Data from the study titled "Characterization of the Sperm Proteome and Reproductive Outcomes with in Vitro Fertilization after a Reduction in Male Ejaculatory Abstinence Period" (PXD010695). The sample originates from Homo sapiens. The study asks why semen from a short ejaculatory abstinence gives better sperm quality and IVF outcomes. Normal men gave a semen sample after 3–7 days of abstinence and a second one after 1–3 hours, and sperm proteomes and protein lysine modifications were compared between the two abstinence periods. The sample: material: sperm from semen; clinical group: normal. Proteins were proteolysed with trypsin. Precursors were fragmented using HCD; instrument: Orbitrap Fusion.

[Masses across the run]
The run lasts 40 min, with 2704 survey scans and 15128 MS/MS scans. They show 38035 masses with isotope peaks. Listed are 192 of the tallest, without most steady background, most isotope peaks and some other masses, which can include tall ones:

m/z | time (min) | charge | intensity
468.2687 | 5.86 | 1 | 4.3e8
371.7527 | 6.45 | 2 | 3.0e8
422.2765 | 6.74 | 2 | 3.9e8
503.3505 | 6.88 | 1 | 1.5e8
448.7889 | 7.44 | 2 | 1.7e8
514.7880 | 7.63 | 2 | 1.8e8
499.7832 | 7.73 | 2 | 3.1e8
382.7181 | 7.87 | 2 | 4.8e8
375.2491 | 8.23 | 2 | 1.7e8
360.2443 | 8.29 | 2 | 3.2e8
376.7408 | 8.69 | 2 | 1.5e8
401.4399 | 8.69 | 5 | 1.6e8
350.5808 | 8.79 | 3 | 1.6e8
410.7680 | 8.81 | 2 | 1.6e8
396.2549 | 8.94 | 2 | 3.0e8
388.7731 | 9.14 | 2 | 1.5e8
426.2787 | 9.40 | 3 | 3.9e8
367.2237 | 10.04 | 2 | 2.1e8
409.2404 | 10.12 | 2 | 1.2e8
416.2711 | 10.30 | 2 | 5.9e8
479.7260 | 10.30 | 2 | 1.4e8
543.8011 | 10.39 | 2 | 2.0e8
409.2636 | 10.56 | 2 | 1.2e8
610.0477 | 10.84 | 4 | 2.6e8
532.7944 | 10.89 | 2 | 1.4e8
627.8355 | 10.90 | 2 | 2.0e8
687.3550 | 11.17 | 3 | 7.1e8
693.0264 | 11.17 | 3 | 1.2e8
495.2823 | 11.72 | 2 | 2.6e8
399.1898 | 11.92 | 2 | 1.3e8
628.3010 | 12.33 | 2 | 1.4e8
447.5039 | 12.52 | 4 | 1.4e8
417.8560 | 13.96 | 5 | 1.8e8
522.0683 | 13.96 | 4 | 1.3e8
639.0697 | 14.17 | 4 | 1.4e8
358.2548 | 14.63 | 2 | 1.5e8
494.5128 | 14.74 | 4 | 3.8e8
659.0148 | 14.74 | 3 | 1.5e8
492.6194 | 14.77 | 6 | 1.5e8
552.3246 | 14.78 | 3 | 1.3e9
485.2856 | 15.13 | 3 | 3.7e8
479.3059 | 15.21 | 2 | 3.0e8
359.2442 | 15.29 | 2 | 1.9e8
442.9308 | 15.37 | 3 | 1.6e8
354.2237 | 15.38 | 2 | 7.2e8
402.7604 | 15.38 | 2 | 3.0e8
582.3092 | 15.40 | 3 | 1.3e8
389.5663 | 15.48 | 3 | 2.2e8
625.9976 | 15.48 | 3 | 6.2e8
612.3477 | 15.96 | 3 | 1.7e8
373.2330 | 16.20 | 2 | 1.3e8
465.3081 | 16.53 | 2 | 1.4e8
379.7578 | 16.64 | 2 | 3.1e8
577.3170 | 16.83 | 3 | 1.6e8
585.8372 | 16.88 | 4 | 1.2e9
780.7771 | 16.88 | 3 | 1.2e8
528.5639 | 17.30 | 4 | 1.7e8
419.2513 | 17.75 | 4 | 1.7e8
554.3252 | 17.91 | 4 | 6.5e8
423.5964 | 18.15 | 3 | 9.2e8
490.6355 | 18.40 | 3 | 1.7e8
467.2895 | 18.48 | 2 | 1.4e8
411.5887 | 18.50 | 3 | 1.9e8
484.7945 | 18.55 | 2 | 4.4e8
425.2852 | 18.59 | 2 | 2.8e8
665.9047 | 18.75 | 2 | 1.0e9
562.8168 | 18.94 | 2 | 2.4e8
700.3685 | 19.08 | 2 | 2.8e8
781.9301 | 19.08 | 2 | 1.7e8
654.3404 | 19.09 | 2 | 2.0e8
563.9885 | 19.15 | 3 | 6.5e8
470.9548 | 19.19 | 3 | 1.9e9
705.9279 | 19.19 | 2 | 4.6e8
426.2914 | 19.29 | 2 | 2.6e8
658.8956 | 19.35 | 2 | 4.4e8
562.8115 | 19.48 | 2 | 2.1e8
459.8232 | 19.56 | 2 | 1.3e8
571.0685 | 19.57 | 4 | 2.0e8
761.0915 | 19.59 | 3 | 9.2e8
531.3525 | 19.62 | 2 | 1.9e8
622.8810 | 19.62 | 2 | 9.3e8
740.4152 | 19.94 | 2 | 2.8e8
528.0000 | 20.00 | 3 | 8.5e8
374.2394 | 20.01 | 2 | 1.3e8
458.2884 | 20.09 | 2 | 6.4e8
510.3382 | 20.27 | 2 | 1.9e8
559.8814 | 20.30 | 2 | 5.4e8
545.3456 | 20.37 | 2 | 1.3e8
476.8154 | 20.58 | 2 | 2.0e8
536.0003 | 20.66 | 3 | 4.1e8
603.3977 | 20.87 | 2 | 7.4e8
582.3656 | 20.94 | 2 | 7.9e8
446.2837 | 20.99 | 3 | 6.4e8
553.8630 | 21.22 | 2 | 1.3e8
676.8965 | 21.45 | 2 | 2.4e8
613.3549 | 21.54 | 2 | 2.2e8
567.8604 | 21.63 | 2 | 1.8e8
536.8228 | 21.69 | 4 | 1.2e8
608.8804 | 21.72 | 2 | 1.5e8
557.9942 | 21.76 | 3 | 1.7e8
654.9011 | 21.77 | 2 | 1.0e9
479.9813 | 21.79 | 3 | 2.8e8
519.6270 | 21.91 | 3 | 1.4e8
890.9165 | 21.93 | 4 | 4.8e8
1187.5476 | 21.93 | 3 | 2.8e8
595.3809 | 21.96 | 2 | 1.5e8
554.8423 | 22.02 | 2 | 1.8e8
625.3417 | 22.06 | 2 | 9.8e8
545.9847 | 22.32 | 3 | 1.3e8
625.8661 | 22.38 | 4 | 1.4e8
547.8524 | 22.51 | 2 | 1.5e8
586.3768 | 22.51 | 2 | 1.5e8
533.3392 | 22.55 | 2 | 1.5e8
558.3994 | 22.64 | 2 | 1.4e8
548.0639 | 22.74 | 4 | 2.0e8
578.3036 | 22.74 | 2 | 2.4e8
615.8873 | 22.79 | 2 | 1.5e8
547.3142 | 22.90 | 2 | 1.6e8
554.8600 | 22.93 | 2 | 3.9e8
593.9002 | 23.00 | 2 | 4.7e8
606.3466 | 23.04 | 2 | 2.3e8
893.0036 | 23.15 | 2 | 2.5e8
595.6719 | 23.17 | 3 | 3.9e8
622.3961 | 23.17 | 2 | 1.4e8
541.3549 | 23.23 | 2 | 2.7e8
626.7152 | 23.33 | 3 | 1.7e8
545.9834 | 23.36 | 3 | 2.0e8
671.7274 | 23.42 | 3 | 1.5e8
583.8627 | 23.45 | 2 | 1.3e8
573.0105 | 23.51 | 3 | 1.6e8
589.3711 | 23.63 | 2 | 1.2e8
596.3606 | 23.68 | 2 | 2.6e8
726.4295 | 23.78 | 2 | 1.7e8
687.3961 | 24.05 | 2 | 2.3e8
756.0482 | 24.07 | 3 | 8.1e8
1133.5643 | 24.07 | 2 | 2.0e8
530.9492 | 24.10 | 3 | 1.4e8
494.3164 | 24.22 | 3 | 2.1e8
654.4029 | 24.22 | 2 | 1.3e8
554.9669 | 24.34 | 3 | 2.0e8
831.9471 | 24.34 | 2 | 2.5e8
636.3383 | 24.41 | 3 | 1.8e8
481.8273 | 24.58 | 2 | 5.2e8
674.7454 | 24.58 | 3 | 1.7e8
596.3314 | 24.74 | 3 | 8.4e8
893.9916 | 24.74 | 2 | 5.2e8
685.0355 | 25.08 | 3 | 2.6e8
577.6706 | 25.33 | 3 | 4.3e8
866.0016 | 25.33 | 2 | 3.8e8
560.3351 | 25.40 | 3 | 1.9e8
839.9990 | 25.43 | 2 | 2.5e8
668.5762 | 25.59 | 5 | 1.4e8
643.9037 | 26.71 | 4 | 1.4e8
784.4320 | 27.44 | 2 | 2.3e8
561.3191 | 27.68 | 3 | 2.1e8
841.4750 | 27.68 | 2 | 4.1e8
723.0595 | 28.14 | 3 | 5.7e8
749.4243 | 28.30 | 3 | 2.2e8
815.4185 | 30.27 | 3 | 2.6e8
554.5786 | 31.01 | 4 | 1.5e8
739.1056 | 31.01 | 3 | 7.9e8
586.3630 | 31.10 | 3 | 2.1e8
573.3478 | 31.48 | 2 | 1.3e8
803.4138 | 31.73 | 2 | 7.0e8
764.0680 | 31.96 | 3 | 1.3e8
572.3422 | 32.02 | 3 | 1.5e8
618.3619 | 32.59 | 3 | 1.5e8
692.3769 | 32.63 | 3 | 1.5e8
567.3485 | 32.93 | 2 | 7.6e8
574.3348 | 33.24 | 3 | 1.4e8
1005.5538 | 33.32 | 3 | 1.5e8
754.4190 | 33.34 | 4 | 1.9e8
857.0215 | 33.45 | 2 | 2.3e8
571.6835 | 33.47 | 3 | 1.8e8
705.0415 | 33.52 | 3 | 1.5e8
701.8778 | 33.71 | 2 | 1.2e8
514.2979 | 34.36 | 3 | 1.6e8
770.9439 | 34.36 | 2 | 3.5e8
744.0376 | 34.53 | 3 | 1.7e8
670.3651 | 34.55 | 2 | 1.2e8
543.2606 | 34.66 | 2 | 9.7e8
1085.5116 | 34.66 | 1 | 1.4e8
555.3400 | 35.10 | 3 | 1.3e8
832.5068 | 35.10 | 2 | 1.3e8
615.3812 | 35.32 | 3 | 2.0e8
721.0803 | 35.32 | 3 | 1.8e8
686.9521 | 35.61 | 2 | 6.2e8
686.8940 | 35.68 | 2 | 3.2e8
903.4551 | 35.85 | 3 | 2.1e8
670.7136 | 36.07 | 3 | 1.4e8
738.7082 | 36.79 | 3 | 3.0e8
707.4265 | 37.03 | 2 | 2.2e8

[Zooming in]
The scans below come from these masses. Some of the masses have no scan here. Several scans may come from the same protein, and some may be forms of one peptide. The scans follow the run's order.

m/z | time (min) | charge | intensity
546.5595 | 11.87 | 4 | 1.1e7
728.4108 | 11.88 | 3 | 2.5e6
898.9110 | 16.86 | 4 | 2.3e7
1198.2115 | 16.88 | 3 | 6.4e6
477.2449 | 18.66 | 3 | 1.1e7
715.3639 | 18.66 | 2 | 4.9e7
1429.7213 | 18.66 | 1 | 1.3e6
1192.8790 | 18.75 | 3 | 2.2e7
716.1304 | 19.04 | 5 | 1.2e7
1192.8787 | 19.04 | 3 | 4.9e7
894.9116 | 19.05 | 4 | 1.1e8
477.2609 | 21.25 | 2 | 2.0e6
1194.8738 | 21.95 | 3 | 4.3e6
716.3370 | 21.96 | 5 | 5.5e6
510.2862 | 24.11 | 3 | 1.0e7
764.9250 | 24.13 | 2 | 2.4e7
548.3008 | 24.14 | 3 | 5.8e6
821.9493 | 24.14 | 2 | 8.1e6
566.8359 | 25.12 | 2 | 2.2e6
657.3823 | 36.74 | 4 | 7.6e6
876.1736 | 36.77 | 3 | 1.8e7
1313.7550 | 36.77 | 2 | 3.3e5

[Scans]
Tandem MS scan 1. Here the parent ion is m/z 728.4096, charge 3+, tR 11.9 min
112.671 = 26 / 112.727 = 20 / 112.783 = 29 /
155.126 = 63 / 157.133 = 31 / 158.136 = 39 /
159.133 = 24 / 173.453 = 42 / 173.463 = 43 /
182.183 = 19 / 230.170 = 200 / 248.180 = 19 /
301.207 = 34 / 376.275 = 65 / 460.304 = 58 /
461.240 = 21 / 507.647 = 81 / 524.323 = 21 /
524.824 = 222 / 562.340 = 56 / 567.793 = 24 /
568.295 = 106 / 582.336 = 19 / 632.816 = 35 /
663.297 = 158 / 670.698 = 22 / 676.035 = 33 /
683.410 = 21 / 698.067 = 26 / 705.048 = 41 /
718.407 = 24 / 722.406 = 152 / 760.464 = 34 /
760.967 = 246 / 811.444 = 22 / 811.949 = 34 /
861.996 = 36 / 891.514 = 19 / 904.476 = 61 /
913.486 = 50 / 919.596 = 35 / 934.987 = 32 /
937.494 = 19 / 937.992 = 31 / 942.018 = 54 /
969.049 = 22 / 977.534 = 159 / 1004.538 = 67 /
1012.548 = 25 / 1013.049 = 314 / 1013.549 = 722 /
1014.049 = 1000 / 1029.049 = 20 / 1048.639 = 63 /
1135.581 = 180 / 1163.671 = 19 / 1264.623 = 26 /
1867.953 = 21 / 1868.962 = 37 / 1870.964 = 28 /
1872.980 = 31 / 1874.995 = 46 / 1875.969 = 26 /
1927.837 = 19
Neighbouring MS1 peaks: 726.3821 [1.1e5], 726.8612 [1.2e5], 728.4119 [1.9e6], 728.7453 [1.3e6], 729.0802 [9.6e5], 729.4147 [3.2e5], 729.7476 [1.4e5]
Assigned peaks:
m/z 376.28: y1 +K(tmt)
m/z 562.34: y3 +GE
m/z 919.60: y4 +K(tmt)
m/z 460.30: y4++
m/z 1048.64: y5 +E
m/z 524.82: y5++
m/z 1163.67: y6 +D
m/z 582.34: y6++
m/z 760.97: y7++ +K(tmt)
m/z 862.00: y9++ +SN(deam)
m/z 942.02: y10++ +C(cam)
m/z 301.21: b1 +(tmt)-A
m/z 461.24: b2 +C(cam)
m/z 663.30: b4 +SN(deam)
m/z 1135.58: b6 +K(tmt)D
m/z 568.30: b6++
m/z 1264.62: b7 +E
m/z 632.82: b7++
m/z 811.44: b8++ +K(tmt)
m/z 904.48: b10++ +GE
m/z 722.41: prec-H2O+++
m/z 230.17: intact tag
m/z 811.95: b8++ isotope
Call: (tmt)-AC(cam)SN(deam)K(tmt)DEK(tmt)GEK(tmt)
P(correct): 99%
Protein: A-kinase anchor protein 4 (AKAP4, Q5JQC9)

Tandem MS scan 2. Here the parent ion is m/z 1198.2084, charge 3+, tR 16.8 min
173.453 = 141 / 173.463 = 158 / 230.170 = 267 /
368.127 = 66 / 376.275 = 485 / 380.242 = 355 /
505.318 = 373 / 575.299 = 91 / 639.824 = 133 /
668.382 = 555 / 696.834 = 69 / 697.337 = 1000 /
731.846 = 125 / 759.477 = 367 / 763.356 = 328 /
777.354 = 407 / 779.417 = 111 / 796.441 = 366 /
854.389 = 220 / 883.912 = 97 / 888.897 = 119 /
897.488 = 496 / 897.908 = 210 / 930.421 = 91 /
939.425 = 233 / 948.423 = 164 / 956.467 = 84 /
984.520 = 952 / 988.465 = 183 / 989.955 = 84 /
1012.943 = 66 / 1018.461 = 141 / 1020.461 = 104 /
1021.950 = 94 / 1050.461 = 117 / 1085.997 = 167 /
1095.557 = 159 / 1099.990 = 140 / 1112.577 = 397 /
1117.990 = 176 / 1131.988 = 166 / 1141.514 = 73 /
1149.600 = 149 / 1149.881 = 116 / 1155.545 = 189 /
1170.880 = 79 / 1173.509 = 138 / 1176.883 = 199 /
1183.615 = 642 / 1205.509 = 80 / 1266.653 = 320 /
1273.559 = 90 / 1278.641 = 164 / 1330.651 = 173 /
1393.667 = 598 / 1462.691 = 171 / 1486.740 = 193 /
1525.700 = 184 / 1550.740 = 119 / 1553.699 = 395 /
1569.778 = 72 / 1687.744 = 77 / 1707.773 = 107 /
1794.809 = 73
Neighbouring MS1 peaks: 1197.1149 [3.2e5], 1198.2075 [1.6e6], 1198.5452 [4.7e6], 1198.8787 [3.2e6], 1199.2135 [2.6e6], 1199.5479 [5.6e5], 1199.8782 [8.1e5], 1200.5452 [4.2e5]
Assigned peaks:
m/z 376.28: y1 +K(tmt)
m/z 505.32: y2 +E
m/z 668.38: y3 +Y
m/z 796.44: y4 +Q
m/z 897.49: y5 +T
m/z 984.52: y6 +S
m/z 1112.58: y7 +Q
m/z 1183.62: y8 +A
m/z 1330.65: y9 +M(ox)
m/z 1550.74: y11 +GY
m/z 1020.46: y16++
m/z 759.48: b3 +(tmt)-GK(tmt)D
m/z 380.24: b3++
m/z 1149.60: b6 +TC(cam)E
m/z 575.30: b6++
m/z 1278.64: b7 +E
m/z 639.82: b7++
m/z 1393.67: b8 +D
m/z 697.34: b8++
m/z 1553.70: b9 +C(cam)
m/z 777.35: b9++
m/z 1707.77: b11 +PG
m/z 854.39: b11++
m/z 1794.81: b12 +S
m/z 897.91: b12++
m/z 948.42: b13++ +T
m/z 1021.95: b14++ +M(ox)
m/z 1050.46: b15++ +G
m/z 1131.99: b16++ +Y
m/z 1205.51: b17++ +M(ox)
m/z 779.42: y4-NH3
m/z 1095.56: y7-NH3
m/z 1266.65: y9-CH4SO
m/z 1486.74: y11-CH4SO
m/z 988.47: y16-CH4SO++
m/z 888.90: b12-H2O++
m/z 939.43: b13-H2O++
m/z 1012.94: b14-H2O++
m/z 1525.70: a9
m/z 1176.88: prec-CH4SO+++
m/z 368.13: internal-M(ox)GY
m/z 230.17: intact tag
Call: (tmt)-GK(tmt)DTC(cam)EEDC(cam)PGSTM(ox)GYM(ox)AQSTQYEK(tmt)
P(correct): 99%
Protein: A-kinase anchor protein 4 (AKAP4, Q5JQC9)

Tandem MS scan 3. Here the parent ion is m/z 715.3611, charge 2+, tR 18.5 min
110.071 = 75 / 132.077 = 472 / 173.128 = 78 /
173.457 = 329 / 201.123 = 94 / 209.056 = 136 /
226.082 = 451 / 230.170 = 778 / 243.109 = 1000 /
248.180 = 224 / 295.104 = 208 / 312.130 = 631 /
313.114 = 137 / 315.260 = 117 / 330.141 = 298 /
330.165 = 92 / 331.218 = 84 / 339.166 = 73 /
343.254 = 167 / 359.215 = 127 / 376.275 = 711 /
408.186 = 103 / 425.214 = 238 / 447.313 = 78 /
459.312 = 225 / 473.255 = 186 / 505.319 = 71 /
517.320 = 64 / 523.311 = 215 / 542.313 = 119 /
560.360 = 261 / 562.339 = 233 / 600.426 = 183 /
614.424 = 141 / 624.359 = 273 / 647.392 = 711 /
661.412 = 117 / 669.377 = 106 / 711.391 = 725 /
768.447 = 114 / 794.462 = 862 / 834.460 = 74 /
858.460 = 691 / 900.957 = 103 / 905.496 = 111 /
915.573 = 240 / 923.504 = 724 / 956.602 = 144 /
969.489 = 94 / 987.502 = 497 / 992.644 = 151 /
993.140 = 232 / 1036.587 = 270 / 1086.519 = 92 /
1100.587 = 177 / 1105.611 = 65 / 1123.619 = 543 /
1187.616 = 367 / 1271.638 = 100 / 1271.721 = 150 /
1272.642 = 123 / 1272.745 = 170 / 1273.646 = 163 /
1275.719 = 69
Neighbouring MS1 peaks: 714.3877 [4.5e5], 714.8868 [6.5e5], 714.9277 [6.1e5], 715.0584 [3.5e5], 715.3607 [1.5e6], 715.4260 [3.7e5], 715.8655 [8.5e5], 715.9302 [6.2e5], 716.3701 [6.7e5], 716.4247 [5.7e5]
Assigned peaks:
m/z 376.28: y1 +K(tmt)
m/z 523.31: y2 +M(ox)
m/z 624.36: y3 +T
m/z 711.39: y4 +S
m/z 858.46: y5 +F
m/z 987.50: y6 +E
m/z 1100.59: y7 +L
m/z 1187.62: y8 +S
m/z 243.11: b2 +NQ
m/z 330.14: b3 +S
m/z 459.31: y2-CH4SO
m/z 560.36: y3-CH4SO
m/z 647.39: y4-CH4SO
m/z 794.46: y5-CH4SO
m/z 923.50: y6-CH4SO
m/z 969.49: y6-H2O
m/z 1036.59: y7-CH4SO
m/z 1123.62: y8-CH4SO
m/z 226.08: b2-NH3
m/z 312.13: b3-H2O
m/z 313.11: b3-NH3
m/z 425.21: b4-H2O
m/z 330.17: internal-SLE
m/z 230.17: intact tag
Call: NQSLEFSTM(ox)K(tmt)
P(correct): 99%
Protein: A-kinase anchor protein 4 (AKAP4, Q5JQC9)

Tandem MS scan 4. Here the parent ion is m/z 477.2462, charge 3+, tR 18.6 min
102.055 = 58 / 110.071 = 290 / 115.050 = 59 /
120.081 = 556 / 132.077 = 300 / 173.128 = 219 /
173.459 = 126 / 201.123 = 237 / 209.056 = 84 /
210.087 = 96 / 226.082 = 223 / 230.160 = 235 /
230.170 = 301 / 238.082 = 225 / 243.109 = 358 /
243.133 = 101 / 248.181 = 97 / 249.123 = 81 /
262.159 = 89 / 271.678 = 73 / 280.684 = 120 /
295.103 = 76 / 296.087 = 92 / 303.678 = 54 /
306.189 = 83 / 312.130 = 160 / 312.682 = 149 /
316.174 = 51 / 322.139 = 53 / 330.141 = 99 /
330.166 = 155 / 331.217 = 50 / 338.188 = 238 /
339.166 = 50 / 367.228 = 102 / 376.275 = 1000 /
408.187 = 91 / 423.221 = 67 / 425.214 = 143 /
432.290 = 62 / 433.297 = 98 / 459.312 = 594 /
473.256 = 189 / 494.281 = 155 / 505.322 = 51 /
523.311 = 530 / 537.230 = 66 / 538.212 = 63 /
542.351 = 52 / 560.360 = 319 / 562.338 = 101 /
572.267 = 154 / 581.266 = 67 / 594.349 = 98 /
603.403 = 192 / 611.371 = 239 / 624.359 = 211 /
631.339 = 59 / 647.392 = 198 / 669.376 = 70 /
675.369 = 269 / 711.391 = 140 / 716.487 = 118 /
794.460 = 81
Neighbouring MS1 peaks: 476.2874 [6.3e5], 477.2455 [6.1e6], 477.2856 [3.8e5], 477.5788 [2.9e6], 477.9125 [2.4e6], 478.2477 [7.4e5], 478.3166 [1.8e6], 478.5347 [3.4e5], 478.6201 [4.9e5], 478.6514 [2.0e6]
Same neutral mass as scan 3, in a different charge state and at about the same time. The peaks in common include scan 3's b2, b3, y1, y2, y3 and y4.
Assigned peaks:
m/z 376.28: y1 +K(tmt)
m/z 523.31: y2 +M(ox)
m/z 262.16: y2++
m/z 624.36: y3 +T
m/z 312.68: y3++
m/z 711.39: y4 +S
m/z 243.11: b2 +NQ
m/z 330.14: b3 +S
m/z 572.27: b5 +LE
m/z 459.31: y2-CH4SO
m/z 230.16: y2-CH4SO++
m/z 560.36: y3-CH4SO
m/z 280.68: y3-CH4SO++
m/z 303.68: y3-H2O++
m/z 647.39: y4-CH4SO
m/z 794.46: y5-CH4SO
m/z 226.08: b2-NH3
m/z 312.13: b3-H2O
m/z 425.21: b4-H2O
m/z 330.17: internal-SLE
m/z 102.06: E immonium
m/z 120.08: F immonium
m/z 230.17: intact tag
Call: NQSLEFSTM(ox)K(tmt)
P(correct): 99%
Protein: A-kinase anchor protein 4 (AKAP4, Q5JQC9)

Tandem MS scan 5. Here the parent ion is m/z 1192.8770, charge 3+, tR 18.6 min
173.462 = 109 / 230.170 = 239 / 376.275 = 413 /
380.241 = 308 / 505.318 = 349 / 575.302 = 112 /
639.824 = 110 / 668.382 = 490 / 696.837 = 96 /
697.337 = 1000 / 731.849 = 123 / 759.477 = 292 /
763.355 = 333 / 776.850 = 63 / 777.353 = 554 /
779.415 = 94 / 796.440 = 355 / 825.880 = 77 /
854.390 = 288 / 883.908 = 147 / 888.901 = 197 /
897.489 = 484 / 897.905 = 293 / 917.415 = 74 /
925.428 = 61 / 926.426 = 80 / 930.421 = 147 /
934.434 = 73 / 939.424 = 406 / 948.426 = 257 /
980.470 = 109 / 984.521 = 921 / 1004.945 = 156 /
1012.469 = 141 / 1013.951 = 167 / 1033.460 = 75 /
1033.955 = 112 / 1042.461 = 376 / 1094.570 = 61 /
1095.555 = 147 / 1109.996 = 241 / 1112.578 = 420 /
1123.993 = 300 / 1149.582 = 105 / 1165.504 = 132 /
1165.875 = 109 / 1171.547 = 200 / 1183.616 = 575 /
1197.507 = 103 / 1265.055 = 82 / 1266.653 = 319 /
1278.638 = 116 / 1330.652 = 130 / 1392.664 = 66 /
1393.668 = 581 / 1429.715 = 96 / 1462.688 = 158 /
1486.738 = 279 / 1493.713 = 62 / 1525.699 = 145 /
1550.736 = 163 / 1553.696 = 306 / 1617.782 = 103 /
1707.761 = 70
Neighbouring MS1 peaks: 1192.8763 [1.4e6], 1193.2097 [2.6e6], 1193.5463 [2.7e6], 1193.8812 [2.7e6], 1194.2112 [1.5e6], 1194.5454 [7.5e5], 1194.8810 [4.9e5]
Relative to scan 2, the neutral mass is about 15.99 Da lighter. Recurring here: that scan's y3, y4, y5, y6, y7, y8, y9 and y11. Shifted by that mass, divided by the ion's charge: that scan's b14++ to 1013.95, b15++ to 1042.46, b16++ to 1123.99, b17++ to 1197.51, y16++ to 1012.47.
Assigned peaks:
m/z 376.28: y1 +K(tmt)
m/z 505.32: y2 +E
m/z 668.38: y3 +Y
m/z 796.44: y4 +Q
m/z 897.49: y5 +T
m/z 984.52: y6 +S
m/z 1112.58: y7 +Q
m/z 1183.62: y8 +A
m/z 1330.65: y9 +M(ox)
m/z 1493.71: y10 +Y
m/z 1550.74: y11 +G
m/z 1012.47: y16++
m/z 759.48: b3 +(tmt)-GK(tmt)D
m/z 380.24: b3++
m/z 575.30: b6++ +TC(cam)E
m/z 1278.64: b7 +E
m/z 639.82: b7++
m/z 1393.67: b8 +D
m/z 697.34: b8++
m/z 1553.70: b9 +C(cam)
m/z 777.35: b9++
m/z 825.88: b10++ +P
m/z 1707.76: b11 +G
m/z 854.39: b11++
m/z 897.91: b12++ +S
m/z 948.43: b13++ +T
m/z 1013.95: b14++ +M
m/z 1042.46: b15++ +G
m/z 1123.99: b16++ +Y
m/z 1197.51: b17++ +M(ox)
m/z 779.42: y4-NH3
m/z 1094.57: y7-H2O
m/z 1095.56: y7-NH3
m/z 1266.65: y9-CH4SO
m/z 1429.72: y10-CH4SO
m/z 1486.74: y11-CH4SO
m/z 1617.78: y12-CH4SO
m/z 926.43: y14-H2O++
m/z 980.47: y16-CH4SO++
m/z 888.90: b12-H2O++
m/z 939.42: b13-H2O++
m/z 1004.95: b14-H2O++
m/z 1033.46: b15-H2O++
m/z 1033.96: b15-NH3++
m/z 1525.70: a9
m/z 1171.55: prec-CH4SO+++
m/z 230.17: intact tag
Call: (tmt)-GK(tmt)DTC(cam)EEDC(cam)PGSTMGYM(ox)AQSTQYEK(tmt)
P(correct): 99%
Protein: A-kinase anchor protein 4 (AKAP4, Q5JQC9)

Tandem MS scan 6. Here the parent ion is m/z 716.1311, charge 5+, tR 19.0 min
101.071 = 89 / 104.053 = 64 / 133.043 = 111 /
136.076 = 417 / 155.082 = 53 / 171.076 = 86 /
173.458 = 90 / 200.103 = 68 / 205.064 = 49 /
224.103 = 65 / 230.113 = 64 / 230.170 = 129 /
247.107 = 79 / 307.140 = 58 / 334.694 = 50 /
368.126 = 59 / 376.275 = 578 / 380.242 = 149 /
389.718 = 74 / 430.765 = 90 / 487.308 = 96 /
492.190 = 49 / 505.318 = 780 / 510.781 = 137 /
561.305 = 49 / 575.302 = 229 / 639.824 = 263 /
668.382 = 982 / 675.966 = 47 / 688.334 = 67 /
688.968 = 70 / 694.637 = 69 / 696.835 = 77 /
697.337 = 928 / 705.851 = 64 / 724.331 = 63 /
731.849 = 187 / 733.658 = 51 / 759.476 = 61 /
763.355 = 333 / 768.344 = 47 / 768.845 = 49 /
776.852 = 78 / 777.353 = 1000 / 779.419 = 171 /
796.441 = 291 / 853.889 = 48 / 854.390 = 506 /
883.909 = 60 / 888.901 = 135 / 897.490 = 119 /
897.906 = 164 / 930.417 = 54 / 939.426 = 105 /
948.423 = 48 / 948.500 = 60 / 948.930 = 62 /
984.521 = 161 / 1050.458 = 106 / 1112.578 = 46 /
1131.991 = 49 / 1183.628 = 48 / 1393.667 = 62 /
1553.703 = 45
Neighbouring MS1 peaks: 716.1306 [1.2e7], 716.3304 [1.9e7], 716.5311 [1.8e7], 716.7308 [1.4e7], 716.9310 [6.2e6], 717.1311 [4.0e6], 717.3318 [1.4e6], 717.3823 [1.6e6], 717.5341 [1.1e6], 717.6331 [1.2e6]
The same neutral mass as scan 5, at another charge and at about the same time. A modification may sit on another residue here, which would move the fragments between the two sites. Recurring here: scan 5's b13++, y1, y2, y3, y4, y5, y6 and y7.
Assigned peaks:
m/z 376.28: y1 +K(tmt)
m/z 505.32: y2 +E
m/z 668.38: y3 +Y
m/z 334.69: y3++
m/z 796.44: y4 +Q
m/z 897.49: y5 +T
m/z 984.52: y6 +S
m/z 1112.58: y7 +Q
m/z 759.48: b3 +(tmt)-GK(tmt)D
m/z 380.24: b3++
m/z 430.77: b4++ +T
m/z 510.78: b5++ +C(cam)
m/z 575.30: b6++ +E
m/z 639.82: b7++ +E
m/z 1393.67: b8 +D
m/z 697.34: b8++
m/z 1553.70: b9 +C(cam)
m/z 777.35: b9++
m/z 854.39: b11++ +PG
m/z 897.91: b12++ +S
m/z 948.42: b13++ +T
m/z 1050.46: b15++ +M(ox)G
m/z 1131.99: b16++ +Y
m/z 487.31: y2-H2O
m/z 779.42: y4-NH3
m/z 389.72: y4-H2O++
m/z 688.33: b8-H2O++
m/z 768.34: b9-H2O++
m/z 768.85: b9-NH3++
m/z 888.90: b12-H2O++
m/z 939.43: b13-H2O++
m/z 155.08: internal-PG
m/z 200.10: internal-AQ
m/z 205.06: internal-M(ox)G
m/z 230.11: internal-TQ
m/z 368.13: internal-M(ox)GY
m/z 101.07: Q immonium
m/z 104.05: M immonium
m/z 133.04: C(cam) immonium
m/z 136.08: Y immonium
m/z 230.17: intact tag
m/z 948.93: b13++ isotope
Call: (tmt)-GK(tmt)DTC(cam)EEDC(cam)PGSTM(ox)GYMAQSTQYEK(tmt)
P(correct): 95%
Protein: A-kinase anchor protein 4 (AKAP4, Q5JQC9)

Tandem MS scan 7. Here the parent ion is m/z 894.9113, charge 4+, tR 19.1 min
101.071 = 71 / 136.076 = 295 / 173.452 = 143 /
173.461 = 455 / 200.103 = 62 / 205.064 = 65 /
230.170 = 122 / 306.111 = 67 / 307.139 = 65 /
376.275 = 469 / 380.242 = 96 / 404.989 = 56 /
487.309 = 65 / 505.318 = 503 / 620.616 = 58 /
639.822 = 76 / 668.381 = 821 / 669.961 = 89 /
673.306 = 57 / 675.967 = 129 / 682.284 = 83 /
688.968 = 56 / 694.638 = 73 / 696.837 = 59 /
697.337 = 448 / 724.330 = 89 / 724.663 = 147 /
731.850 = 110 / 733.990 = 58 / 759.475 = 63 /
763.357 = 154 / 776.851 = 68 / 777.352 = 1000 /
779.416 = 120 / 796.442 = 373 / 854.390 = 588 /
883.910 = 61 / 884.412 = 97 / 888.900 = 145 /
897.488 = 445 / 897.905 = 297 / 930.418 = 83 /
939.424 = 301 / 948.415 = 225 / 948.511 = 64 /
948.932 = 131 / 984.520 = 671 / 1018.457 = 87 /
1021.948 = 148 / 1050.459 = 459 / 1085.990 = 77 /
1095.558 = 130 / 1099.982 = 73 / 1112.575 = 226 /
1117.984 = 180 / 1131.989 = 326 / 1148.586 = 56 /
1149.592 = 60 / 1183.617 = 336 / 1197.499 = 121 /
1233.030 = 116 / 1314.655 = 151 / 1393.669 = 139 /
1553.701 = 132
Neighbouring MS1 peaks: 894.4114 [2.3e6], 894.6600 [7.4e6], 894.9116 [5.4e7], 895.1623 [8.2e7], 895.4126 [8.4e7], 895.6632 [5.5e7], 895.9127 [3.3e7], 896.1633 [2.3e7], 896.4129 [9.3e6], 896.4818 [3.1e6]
Same neutral mass as scan 6, in a different charge state and at about the same time. Shared peaks include that scan's b16++, y1, y2, y3, y4, y5, y6 and y7.
Assigned peaks:
m/z 376.28: y1 +K(tmt)
m/z 505.32: y2 +E
m/z 668.38: y3 +Y
m/z 796.44: y4 +Q
m/z 897.49: y5 +T
m/z 984.52: y6 +S
m/z 1112.58: y7 +Q
m/z 1183.62: y8 +A
m/z 1314.66: y9 +M
m/z 759.48: b3 +(tmt)-GK(tmt)D
m/z 380.24: b3++
m/z 1149.59: b6 +TC(cam)E
m/z 639.82: b7++ +E
m/z 1393.67: b8 +D
m/z 697.34: b8++
m/z 1553.70: b9 +C(cam)
m/z 777.35: b9++
m/z 854.39: b11++ +PG
m/z 897.91: b12++ +S
m/z 1021.95: b14++ +TM(ox)
m/z 1050.46: b15++ +G
m/z 1131.99: b16++ +Y
m/z 1197.50: b17++ +M
m/z 1233.03: b18++ +A
m/z 487.31: y2-H2O
m/z 779.42: y4-NH3
m/z 1095.56: y7-NH3
m/z 888.90: b12-H2O++
m/z 939.42: b13-H2O++
m/z 200.10: internal-AQ
m/z 205.06: internal-M(ox)G
m/z 306.11: internal-TM(ox)G
m/z 101.07: Q immonium
m/z 136.08: Y immonium
m/z 230.17: intact tag
Call: (tmt)-GK(tmt)DTC(cam)EEDC(cam)PGSTM(ox)GYMAQSTQYEK(tmt)
P(correct): 99%
Protein: A-kinase anchor protein 4 (AKAP4, Q5JQC9)

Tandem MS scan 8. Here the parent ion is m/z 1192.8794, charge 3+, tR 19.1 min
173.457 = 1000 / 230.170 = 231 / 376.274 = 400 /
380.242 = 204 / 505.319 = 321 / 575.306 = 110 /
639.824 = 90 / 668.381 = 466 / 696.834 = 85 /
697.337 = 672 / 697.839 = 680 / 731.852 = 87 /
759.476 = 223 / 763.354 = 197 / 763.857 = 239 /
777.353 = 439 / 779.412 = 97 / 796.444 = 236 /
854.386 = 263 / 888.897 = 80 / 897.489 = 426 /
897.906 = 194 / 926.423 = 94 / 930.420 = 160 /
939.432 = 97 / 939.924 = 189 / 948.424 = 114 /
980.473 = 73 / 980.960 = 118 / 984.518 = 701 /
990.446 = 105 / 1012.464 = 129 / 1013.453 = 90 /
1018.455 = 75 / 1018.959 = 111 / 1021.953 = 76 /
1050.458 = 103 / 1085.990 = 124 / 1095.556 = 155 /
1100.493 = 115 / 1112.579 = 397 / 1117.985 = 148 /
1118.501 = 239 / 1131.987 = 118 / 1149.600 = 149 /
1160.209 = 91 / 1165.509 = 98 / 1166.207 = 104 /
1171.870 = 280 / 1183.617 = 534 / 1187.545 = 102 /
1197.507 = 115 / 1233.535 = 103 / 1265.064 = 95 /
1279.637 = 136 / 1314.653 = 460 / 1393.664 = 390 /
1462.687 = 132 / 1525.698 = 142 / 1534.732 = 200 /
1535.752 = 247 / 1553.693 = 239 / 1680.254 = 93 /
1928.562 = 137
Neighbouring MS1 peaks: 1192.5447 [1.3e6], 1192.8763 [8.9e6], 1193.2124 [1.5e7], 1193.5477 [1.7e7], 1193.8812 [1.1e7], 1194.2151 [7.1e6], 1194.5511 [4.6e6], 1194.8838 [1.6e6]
The same neutral mass as scan 7, in a different charge state and at about the same time. Recurring here: that scan's y2, y3, y4, y5, y6, y7, y8 and y9.
Assigned peaks:
m/z 376.27: y1 +K(tmt)
m/z 505.32: y2 +E
m/z 668.38: y3 +Y
m/z 796.44: y4 +Q
m/z 897.49: y5 +T
m/z 984.52: y6 +S
m/z 1112.58: y7 +Q
m/z 1183.62: y8 +A
m/z 1314.65: y9 +M
m/z 1534.73: y11 +GY
m/z 1012.46: y16++
m/z 759.48: b3 +(tmt)-GK(tmt)D
m/z 380.24: b3++
m/z 1149.60: b6 +TC(cam)E
m/z 575.31: b6++
m/z 639.82: b7++ +E
m/z 1393.66: b8 +D
m/z 697.34: b8++
m/z 1553.69: b9 +C(cam)
m/z 777.35: b9++
m/z 854.39: b11++ +PG
m/z 897.91: b12++ +S
m/z 948.42: b13++ +T
m/z 1021.95: b14++ +M(ox)
m/z 1050.46: b15++ +G
m/z 1131.99: b16++ +Y
m/z 1197.51: b17++ +M
m/z 779.41: y4-NH3
m/z 1095.56: y7-NH3
m/z 926.42: y14-H2O++
m/z 980.47: y16-CH4SO++
m/z 888.90: b12-H2O++
m/z 939.43: b13-H2O++
m/z 939.92: b13-NH3++
m/z 1525.70: a9
m/z 230.17: intact tag
m/z 697.84: b8++ isotope
Call: (tmt)-GK(tmt)DTC(cam)EEDC(cam)PGSTM(ox)GYMAQSTQYEK(tmt)
P(correct): 99%
Protein: A-kinase anchor protein 4 (AKAP4, Q5JQC9)

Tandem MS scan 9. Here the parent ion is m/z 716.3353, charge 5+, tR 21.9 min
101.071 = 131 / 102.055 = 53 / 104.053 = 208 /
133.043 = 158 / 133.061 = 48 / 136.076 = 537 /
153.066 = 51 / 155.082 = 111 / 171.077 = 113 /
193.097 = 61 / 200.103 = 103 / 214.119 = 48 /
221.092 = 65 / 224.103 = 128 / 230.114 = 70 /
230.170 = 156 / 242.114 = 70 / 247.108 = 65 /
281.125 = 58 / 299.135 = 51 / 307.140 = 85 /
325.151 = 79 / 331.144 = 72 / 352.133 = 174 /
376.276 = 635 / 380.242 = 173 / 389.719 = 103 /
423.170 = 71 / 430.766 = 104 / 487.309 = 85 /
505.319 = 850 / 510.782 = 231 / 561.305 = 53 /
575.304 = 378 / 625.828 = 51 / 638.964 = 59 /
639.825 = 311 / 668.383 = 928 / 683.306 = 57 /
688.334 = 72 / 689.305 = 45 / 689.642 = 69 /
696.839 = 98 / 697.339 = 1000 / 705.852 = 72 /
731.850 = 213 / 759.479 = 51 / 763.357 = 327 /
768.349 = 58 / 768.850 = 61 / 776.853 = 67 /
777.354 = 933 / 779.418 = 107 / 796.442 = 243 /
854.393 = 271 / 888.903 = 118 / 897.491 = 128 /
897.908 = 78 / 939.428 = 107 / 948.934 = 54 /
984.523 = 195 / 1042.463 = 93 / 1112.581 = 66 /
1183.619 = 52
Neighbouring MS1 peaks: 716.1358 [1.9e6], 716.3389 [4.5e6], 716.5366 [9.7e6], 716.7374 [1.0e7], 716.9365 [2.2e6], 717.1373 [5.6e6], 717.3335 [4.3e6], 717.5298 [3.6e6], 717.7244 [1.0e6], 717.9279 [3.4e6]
Assigned peaks:
m/z 376.28: y1 +K(tmt)
m/z 505.32: y2 +E
m/z 668.38: y3 +Y
m/z 796.44: y4 +Q
m/z 897.49: y5 +T
m/z 984.52: y6 +S
m/z 1112.58: y7 +Q
m/z 1183.62: y8 +A
m/z 759.48: b3 +(tmt)-GK(tmt)D
m/z 380.24: b3++
m/z 430.77: b4++ +T
m/z 510.78: b5++ +C(cam)
m/z 575.30: b6++ +E
m/z 639.83: b7++ +E
m/z 697.34: b8++ +D
m/z 777.35: b9++ +C(cam)
m/z 854.39: b11++ +PG
m/z 897.91: b12++ +S
m/z 1042.46: b15++ +TMG
m/z 487.31: y2-H2O
m/z 779.42: y4-NH3
m/z 389.72: y4-H2O++
m/z 688.33: b8-H2O++
m/z 768.35: b9-H2O++
m/z 888.90: b12-H2O++
m/z 939.43: b13-H2O++
m/z 155.08: internal-PG
m/z 193.10: internal-GY-CO
m/z 200.10: internal-AQ
m/z 221.09: internal-GY
m/z 224.10: internal-PGS-H2O
m/z 230.11: internal-TQ
m/z 242.11: internal-PGS
m/z 352.13: internal-MGY
m/z 101.07: Q immonium
m/z 102.06: E immonium
m/z 104.05: M immonium
m/z 133.04: C(cam) immonium
m/z 136.08: Y immonium
m/z 230.17: intact tag
m/z 768.85: b9-H2O++ isotope
Call: (tmt)-GK(tmt)DTC(cam)EEDC(cam)PGSTMGYM(ox)AQSTQYEK(tmt) selected as M+1
P(correct): 80%
Other contenders: (tmt)-GK(tmt)DTC(cam)EEDC(cam)PGSTM(ox)GYMAQSTQYEK(tmt) selected as M+1, probability 10%
Localization is not certain.
Protein: A-kinase anchor protein 4 (AKAP4, Q5JQC9)

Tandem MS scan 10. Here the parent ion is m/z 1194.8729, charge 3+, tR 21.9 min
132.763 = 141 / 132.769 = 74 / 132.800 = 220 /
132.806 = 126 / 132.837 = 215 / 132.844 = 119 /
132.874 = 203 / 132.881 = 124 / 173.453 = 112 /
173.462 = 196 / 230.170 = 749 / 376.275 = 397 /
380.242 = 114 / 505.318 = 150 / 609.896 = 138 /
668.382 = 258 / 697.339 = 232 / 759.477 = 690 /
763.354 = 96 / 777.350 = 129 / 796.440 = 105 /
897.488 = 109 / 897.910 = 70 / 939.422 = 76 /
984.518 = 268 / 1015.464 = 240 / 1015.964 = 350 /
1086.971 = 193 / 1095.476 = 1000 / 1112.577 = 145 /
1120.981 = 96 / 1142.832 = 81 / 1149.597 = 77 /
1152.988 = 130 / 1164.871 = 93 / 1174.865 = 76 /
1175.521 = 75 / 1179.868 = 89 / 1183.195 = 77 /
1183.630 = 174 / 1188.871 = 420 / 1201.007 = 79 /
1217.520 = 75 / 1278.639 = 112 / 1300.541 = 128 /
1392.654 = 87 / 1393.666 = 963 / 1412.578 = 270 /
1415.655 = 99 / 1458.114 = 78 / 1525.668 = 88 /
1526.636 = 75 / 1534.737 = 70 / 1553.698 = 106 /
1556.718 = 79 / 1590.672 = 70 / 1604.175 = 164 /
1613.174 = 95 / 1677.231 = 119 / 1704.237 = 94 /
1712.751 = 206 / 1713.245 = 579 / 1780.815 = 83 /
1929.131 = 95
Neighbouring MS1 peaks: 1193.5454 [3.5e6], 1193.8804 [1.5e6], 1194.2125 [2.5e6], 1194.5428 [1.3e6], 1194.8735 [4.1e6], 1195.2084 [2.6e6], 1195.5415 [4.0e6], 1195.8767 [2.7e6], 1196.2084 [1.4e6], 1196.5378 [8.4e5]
Assigned peaks: nothing assigned
Call: unknown

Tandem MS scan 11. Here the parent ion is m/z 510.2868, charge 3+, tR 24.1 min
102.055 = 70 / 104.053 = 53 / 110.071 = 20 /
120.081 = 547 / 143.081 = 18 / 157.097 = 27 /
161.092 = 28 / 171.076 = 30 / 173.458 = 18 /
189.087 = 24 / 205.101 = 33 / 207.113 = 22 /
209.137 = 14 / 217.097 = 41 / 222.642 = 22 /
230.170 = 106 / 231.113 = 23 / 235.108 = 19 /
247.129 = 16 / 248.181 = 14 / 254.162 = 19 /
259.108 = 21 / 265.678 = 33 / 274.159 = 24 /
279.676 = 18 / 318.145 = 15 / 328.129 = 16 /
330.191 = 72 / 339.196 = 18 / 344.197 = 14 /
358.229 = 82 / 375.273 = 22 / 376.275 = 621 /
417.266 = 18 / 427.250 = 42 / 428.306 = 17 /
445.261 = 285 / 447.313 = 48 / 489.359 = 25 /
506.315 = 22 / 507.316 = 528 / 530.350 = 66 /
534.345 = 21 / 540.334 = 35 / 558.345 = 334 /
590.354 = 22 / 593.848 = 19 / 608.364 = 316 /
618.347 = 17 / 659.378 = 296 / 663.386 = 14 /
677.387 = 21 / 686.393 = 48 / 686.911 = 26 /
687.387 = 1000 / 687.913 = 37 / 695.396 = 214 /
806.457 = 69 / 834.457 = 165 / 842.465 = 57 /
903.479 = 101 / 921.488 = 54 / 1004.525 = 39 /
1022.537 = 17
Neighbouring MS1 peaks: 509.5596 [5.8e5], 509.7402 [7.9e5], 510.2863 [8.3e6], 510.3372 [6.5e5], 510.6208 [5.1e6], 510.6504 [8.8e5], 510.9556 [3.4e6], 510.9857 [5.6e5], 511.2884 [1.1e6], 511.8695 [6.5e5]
Assigned peaks:
m/z 376.28: y1 +K(tmt)
m/z 507.32: y2 +M
m/z 254.16: y2++
m/z 608.36: y3 +T
m/z 695.40: y4 +S
m/z 842.47: y5 +F
m/z 358.23: b1 +(tmt)-Q
m/z 445.26: b2 +S
m/z 558.35: b3 +L
m/z 687.39: b4 +E
m/z 834.46: b5 +F
m/z 921.49: b6 +S
m/z 1022.54: b7 +T
m/z 590.35: y3-H2O
m/z 677.39: y4-H2O
m/z 339.20: y4-H2O++
m/z 427.25: b2-H2O
m/z 540.33: b3-H2O
m/z 903.48: b6-H2O
m/z 1004.53: b7-H2O
m/z 417.27: a2
m/z 530.35: a3
m/z 806.46: a5
m/z 161.09: internal-ST-CO
m/z 171.08: internal-ST-H2O
m/z 189.09: internal-ST
m/z 207.11: internal-FS-CO
m/z 217.10: internal-FS-H2O
m/z 235.11: internal-FS
m/z 102.06: E immonium
m/z 104.05: M immonium
m/z 120.08: F immonium
m/z 230.17: intact tag
Call: (tmt)-QSLEFSTMK(tmt)
P(correct): 99%
Protein: A-kinase anchor protein 4 (AKAP4, Q5JQC9)

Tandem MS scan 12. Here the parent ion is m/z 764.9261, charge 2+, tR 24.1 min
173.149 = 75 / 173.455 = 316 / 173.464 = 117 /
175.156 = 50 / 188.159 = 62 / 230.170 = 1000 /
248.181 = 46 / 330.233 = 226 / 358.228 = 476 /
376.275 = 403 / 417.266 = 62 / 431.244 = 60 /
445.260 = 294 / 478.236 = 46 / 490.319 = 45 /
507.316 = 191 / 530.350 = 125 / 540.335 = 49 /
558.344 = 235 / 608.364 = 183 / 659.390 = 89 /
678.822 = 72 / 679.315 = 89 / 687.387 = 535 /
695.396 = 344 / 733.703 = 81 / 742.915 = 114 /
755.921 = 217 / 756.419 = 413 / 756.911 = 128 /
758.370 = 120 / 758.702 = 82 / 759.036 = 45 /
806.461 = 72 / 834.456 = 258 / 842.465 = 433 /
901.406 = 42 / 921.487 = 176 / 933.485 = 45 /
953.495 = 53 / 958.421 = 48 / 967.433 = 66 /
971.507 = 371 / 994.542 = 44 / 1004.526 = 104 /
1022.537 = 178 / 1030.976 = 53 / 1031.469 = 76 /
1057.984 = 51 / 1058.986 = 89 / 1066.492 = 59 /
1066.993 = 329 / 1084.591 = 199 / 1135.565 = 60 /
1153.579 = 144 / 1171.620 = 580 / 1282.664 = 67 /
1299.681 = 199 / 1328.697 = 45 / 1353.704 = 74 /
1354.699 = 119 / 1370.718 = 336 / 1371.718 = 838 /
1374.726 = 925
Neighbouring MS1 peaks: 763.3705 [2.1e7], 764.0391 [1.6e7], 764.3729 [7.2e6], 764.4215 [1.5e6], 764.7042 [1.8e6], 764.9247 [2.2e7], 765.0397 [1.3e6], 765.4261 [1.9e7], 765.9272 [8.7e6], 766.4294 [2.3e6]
The same neutral mass as scan 11, at another charge and at about the same time. Shared peaks include that scan's b5, b6, b7, y1, y2, y3, y4 and y5.
Assigned peaks:
m/z 376.28: y1 +K(tmt)
m/z 507.32: y2 +M
m/z 608.36: y3 +T
m/z 695.40: y4 +S
m/z 842.47: y5 +F
m/z 971.51: y6 +E
m/z 1084.59: y7 +L
m/z 1171.62: y8 +S
m/z 358.23: b1 +(tmt)-Q
m/z 445.26: b2 +S
m/z 558.34: b3 +L
m/z 687.39: b4 +E
m/z 834.46: b5 +F
m/z 921.49: b6 +S
m/z 1022.54: b7 +T
m/z 1153.58: b8 +M
m/z 953.50: y6-H2O
m/z 540.34: b3-H2O
m/z 1004.53: b7-H2O
m/z 1135.57: b8-H2O
m/z 330.23: a1
m/z 417.27: a2
m/z 530.35: a3
m/z 659.39: a4
m/z 806.46: a5
m/z 994.54: a7
m/z 755.92: prec-H2O++
m/z 756.42: prec-NH3++
m/z 230.17: intact tag
Call: (tmt)-QSLEFSTMK(tmt)
P(correct): 99%
Protein: A-kinase anchor protein 4 (AKAP4, Q5JQC9)

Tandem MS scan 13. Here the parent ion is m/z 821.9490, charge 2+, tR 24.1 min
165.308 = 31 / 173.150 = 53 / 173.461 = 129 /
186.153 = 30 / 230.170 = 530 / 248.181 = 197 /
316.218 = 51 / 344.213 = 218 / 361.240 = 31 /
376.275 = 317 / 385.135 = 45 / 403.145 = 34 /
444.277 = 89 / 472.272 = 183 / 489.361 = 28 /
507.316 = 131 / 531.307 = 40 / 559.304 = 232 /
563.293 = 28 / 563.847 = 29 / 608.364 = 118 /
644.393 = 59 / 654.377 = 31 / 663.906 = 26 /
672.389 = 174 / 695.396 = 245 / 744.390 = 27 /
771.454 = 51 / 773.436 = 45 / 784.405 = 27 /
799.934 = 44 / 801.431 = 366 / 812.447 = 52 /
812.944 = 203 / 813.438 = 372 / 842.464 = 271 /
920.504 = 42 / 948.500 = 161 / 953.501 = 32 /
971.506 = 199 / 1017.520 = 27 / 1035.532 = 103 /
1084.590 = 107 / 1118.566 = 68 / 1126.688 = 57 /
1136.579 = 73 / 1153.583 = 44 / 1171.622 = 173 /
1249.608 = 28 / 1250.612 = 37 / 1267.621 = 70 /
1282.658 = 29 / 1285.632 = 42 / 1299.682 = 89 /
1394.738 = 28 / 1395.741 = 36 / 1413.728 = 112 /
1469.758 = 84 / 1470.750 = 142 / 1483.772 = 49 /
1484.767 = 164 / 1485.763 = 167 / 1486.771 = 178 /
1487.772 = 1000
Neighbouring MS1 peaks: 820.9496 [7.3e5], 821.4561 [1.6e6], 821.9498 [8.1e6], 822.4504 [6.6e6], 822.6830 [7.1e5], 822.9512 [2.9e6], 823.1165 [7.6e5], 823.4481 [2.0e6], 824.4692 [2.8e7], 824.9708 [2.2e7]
Against scan 11, this peptide measures about 114.04 Da heavier. The two peak together, so the shorter may have broken off the longer in the ion source. Recurring here: scan 11's y1, y2, y3, y4 and y5. Moved by the same mass: that scan's b1 to 472.27 (b2 here), b2 to 559.30 (b3 here), b3 to 672.39 (b4 here), b4 to 801.43 (b5 here), b5 to 948.50 (b6 here).
Assigned peaks:
m/z 376.28: y1 +K(tmt)
m/z 507.32: y2 +M
m/z 608.36: y3 +T
m/z 695.40: y4 +S
m/z 842.46: y5 +F
m/z 971.51: y6 +E
m/z 1084.59: y7 +L
m/z 1171.62: y8 +S
m/z 1299.68: y9 +Q
m/z 344.21: b1 +(tmt)-N
m/z 472.27: b2 +Q
m/z 559.30: b3 +S
m/z 672.39: b4 +L
m/z 801.43: b5 +E
m/z 948.50: b6 +F
m/z 1035.53: b7 +S
m/z 1136.58: b8 +T
m/z 1267.62: b9 +M
m/z 953.50: y6-H2O
m/z 1282.66: y9-NH3
m/z 654.38: b4-H2O
m/z 784.41: b5-NH3
m/z 1017.52: b7-H2O
m/z 1118.57: b8-H2O
m/z 1249.61: b9-H2O
m/z 316.22: a1
m/z 444.28: a2
m/z 531.31: a3
m/z 644.39: a4
m/z 773.44: a5
m/z 920.50: a6
m/z 812.94: prec-H2O++
m/z 813.44: prec-NH3++
m/z 230.17: intact tag
m/z 1250.61: b9-H2O isotope
Call: (tmt)-NQSLEFSTMK(tmt)
P(correct): 99%
Protein: A-kinase anchor protein 4 (AKAP4, Q5JQC9)

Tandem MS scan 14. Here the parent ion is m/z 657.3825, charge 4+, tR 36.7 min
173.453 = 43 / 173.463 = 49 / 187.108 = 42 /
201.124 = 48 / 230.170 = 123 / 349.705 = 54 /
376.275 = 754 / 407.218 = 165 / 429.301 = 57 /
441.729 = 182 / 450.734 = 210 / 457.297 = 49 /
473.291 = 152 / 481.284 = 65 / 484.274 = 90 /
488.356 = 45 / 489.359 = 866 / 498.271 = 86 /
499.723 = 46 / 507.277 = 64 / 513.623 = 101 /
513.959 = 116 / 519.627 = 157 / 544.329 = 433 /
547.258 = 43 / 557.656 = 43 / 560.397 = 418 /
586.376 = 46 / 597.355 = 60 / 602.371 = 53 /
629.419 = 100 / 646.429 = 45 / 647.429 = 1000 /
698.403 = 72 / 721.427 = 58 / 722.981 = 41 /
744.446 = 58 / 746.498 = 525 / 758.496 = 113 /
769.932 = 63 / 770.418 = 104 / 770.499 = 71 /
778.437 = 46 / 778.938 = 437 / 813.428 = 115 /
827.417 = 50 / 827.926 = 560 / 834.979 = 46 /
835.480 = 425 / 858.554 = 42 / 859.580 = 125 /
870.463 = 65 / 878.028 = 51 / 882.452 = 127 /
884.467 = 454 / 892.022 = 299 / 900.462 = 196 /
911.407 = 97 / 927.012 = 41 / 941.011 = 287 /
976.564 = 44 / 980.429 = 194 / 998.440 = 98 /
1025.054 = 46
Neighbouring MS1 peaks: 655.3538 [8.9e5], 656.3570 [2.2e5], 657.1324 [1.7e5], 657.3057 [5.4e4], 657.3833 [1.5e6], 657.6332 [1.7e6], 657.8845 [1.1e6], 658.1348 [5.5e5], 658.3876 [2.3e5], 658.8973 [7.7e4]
Assigned peaks:
m/z 376.28: y1 +K(tmt)
m/z 489.36: y2 +L
m/z 560.40: y3 +A
m/z 647.43: y4 +S
m/z 746.50: y5 +V
m/z 859.58: y6 +I
m/z 722.98: y9++ +K(tmt)DL
m/z 758.50: y10++ +A
m/z 858.55: y12++ +SL
m/z 457.30: b2 +(tmt)-IN
m/z 911.41: b6
m/z 998.44: b7 +S
m/z 770.42: b10++ +LAK(tmt)
m/z 827.93: b11++ +D
m/z 884.47: b12++ +L
m/z 941.01: b13++ +I
m/z 629.42: y4-H2O
m/z 597.36: b4-H3PO4
m/z 698.40: b5-H3PO4
m/z 813.43: b6-H3PO4
m/z 900.46: b7-H3PO4
m/z 980.43: b7-H2O
m/z 721.43: b10-H3PO4++
m/z 778.94: b11-H3PO4++
m/z 835.48: b12-H3PO4++
m/z 892.02: b13-H3PO4++
m/z 1025.05: b15-H2O++
m/z 429.30: a2
m/z 187.11: internal-VS
m/z 201.12: internal-SL
m/z 473.29: internal-K(tmt)D
m/z 544.33: internal-AK(tmt)D
m/z 586.38: internal-K(tmt)DL
m/z 230.17: intact tag
Call: (tmt)-INAS(ph)TDSLAK(tmt)DLIVSALK(tmt)
P(correct): 90%
Protein: A-kinase anchor protein 4 (AKAP4, Q5JQC9)

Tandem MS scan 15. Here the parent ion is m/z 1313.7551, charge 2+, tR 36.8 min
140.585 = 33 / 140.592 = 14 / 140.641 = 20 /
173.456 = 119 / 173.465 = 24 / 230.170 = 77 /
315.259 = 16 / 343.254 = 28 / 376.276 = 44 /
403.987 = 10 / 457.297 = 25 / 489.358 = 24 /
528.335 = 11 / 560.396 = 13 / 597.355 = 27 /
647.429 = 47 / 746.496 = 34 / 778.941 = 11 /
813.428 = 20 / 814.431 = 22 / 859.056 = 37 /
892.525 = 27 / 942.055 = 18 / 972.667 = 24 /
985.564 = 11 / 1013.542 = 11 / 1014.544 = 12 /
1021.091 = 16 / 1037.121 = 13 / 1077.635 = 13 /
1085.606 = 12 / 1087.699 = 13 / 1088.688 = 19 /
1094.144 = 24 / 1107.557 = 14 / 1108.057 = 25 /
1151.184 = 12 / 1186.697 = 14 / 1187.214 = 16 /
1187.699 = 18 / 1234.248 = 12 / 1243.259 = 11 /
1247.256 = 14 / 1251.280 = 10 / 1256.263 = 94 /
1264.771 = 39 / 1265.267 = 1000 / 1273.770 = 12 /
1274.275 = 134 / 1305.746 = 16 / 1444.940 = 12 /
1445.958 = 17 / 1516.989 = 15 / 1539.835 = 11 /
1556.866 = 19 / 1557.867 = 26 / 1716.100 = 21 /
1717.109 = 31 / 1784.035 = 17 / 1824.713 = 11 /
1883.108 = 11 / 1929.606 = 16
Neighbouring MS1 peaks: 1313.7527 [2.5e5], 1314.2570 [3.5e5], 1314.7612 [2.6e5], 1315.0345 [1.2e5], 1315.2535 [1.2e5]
The same neutral mass as scan 14, in a different charge state and at about the same time. The peaks in common include scan 14's b2, y1, y2, y3, y4 and y5.
Assigned peaks:
m/z 376.28: y1 +K(tmt)
m/z 489.36: y2 +L
m/z 560.40: y3 +A
m/z 647.43: y4 +S
m/z 746.50: y5 +V
m/z 972.67: y7 +LI
m/z 1087.70: y8 +D
m/z 1444.94: y9 +K(tmt)
m/z 1716.10: y12 +SLA
m/z 1085.61: y16++
m/z 343.25: b1 +(tmt)-I
m/z 457.30: b2 +N
m/z 528.34: b3 +A
m/z 597.36: b4-H3PO4
m/z 813.43: b6-H3PO4
m/z 1013.54: b8-H3PO4
m/z 1556.87: b11-H3PO4
m/z 778.94: b11-H3PO4++
m/z 315.26: a1
m/z 1264.77: prec-H3PO4++
m/z 230.17: intact tag
m/z 1014.54: b8-H3PO4 isotope
m/z 1557.87: b11-H3PO4 isotope
m/z 1717.11: y12 isotope
Call: (tmt)-INAS(ph)TDSLAK(tmt)DLIVSALK(tmt)
P(correct): 90%
Other contenders: (tmt)-INAST(ph)DSLAK(tmt)DLIVSALK(tmt), probability 5%
Localization is not certain.
Protein: A-kinase anchor protein 4 (AKAP4, Q5JQC9)

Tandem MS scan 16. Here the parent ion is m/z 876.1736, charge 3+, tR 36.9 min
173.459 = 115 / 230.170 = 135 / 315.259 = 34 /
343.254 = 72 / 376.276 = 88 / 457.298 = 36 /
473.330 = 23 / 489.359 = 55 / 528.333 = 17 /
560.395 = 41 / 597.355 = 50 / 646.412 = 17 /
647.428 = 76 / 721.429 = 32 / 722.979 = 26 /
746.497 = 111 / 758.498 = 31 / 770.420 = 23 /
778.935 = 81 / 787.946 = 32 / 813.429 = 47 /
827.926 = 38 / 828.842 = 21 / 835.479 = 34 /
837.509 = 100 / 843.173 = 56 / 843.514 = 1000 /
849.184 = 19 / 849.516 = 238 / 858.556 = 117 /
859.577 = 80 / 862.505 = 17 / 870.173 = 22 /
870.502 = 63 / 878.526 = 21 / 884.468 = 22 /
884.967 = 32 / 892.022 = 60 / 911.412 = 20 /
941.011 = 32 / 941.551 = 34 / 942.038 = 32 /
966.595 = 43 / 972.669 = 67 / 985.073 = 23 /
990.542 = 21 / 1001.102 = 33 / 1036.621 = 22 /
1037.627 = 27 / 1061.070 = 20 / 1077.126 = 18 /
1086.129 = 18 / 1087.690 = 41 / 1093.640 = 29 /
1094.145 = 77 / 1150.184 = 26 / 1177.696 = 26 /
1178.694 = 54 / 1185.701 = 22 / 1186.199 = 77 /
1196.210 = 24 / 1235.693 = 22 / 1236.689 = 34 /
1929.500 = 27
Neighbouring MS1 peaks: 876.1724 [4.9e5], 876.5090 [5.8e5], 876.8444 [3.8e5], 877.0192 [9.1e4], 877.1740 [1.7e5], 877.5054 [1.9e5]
Same neutral mass as scan 14, in a different charge state and at about the same time. The peaks in common include scan 14's y2, y3, y4, y5, y6, y9++, y10++ and y12++.
Assigned peaks:
m/z 376.28: y1 +K(tmt)
m/z 489.36: y2 +L
m/z 560.40: y3 +A
m/z 647.43: y4 +S
m/z 746.50: y5 +V
m/z 859.58: y6 +I
m/z 972.67: y7 +L
m/z 1087.69: y8 +D
m/z 722.98: y9++ +K(tmt)
m/z 758.50: y10++ +A
m/z 858.56: y12++ +SL
m/z 966.60: y14++ +TD
m/z 343.25: b1 +(tmt)-I
m/z 457.30: b2 +N
m/z 528.33: b3 +A
m/z 911.41: b6 +S(ph)TD
m/z 770.42: b10++
m/z 827.93: b11++ +D
m/z 884.47: b12++ +L
m/z 941.01: b13++ +I
m/z 990.54: b14++ +V
m/z 1001.10: y15-H3PO4++
m/z 1036.62: y16-H3PO4++
m/z 1093.64: y17-H3PO4++
m/z 597.36: b4-H3PO4
m/z 813.43: b6-H3PO4
m/z 721.43: b10-H3PO4++
m/z 778.94: b11-H3PO4++
m/z 835.48: b12-H3PO4++
m/z 892.02: b13-H3PO4++
m/z 941.55: b14-H3PO4++
m/z 985.07: b15-H3PO4++
m/z 1061.07: b16-NH3++
m/z 1077.13: b17-H3PO4++
m/z 315.26: a1
m/z 843.51: prec-H3PO4+++
m/z 870.17: prec-H2O+++
m/z 870.50: prec-NH3+++
m/z 230.17: intact tag
m/z 884.97: b12++ isotope
Call: (tmt)-INAS(ph)TDSLAK(tmt)DLIVSALK(tmt)
P(correct): 98%
Protein: A-kinase anchor protein 4 (AKAP4, Q5JQC9)

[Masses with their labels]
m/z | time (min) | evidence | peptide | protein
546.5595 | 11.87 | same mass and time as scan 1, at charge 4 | (tmt)-AC(cam)SN(deam)K(tmt)DEK(tmt)GEK(tmt) | AKAP4
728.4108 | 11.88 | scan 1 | (tmt)-AC(cam)SN(deam)K(tmt)DEK(tmt)GEK(tmt) | AKAP4
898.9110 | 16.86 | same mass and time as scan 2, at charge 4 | (tmt)-GK(tmt)DTC(cam)EEDC(cam)PGSTM(ox)GYM(ox)AQSTQYEK(tmt) | AKAP4
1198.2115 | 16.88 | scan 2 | (tmt)-GK(tmt)DTC(cam)EEDC(cam)PGSTM(ox)GYM(ox)AQSTQYEK(tmt) | AKAP4
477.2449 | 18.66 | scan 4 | NQSLEFSTM(ox)K(tmt) | AKAP4
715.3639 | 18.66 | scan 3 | NQSLEFSTM(ox)K(tmt) | AKAP4
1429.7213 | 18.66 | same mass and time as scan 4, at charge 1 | NQSLEFSTM(ox)K(tmt) | AKAP4
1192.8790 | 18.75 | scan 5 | (tmt)-GK(tmt)DTC(cam)EEDC(cam)PGSTMGYM(ox)AQSTQYEK(tmt) | AKAP4
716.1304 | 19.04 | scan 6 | (tmt)-GK(tmt)DTC(cam)EEDC(cam)PGSTM(ox)GYMAQSTQYEK(tmt) | AKAP4
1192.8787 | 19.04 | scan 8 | (tmt)-GK(tmt)DTC(cam)EEDC(cam)PGSTM(ox)GYMAQSTQYEK(tmt) | AKAP4
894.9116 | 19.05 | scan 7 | (tmt)-GK(tmt)DTC(cam)EEDC(cam)PGSTM(ox)GYMAQSTQYEK(tmt) | AKAP4
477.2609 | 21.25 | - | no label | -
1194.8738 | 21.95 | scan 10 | no label | -
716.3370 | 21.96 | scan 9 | (tmt)-GK(tmt)DTC(cam)EEDC(cam)PGSTMGYM(ox)AQSTQYEK(tmt) selected as M+1 (site uncertain) | AKAP4
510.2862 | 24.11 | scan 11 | (tmt)-QSLEFSTMK(tmt) | AKAP4
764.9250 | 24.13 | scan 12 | (tmt)-QSLEFSTMK(tmt) | AKAP4
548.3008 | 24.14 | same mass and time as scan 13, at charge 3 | (tmt)-NQSLEFSTMK(tmt) | AKAP4
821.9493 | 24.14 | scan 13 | (tmt)-NQSLEFSTMK(tmt) | AKAP4
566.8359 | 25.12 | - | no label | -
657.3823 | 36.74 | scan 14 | (tmt)-INAS(ph)TDSLAK(tmt)DLIVSALK(tmt) | AKAP4
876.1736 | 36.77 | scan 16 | (tmt)-INAS(ph)TDSLAK(tmt)DLIVSALK(tmt) | AKAP4
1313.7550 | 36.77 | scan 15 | (tmt)-INAS(ph)TDSLAK(tmt)DLIVSALK(tmt) (site uncertain) | AKAP4

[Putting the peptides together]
- Scans 1, 2, 3, 4, 5, 6, 7, 8, 9, 11, 12, 13, 14, 15 and 16: 5 peptides of A-kinase anchor protein 4 (AKAP4, Q5JQC9). These scans cover residues 462-471, 522-550 and 562-586 of its 854 residues.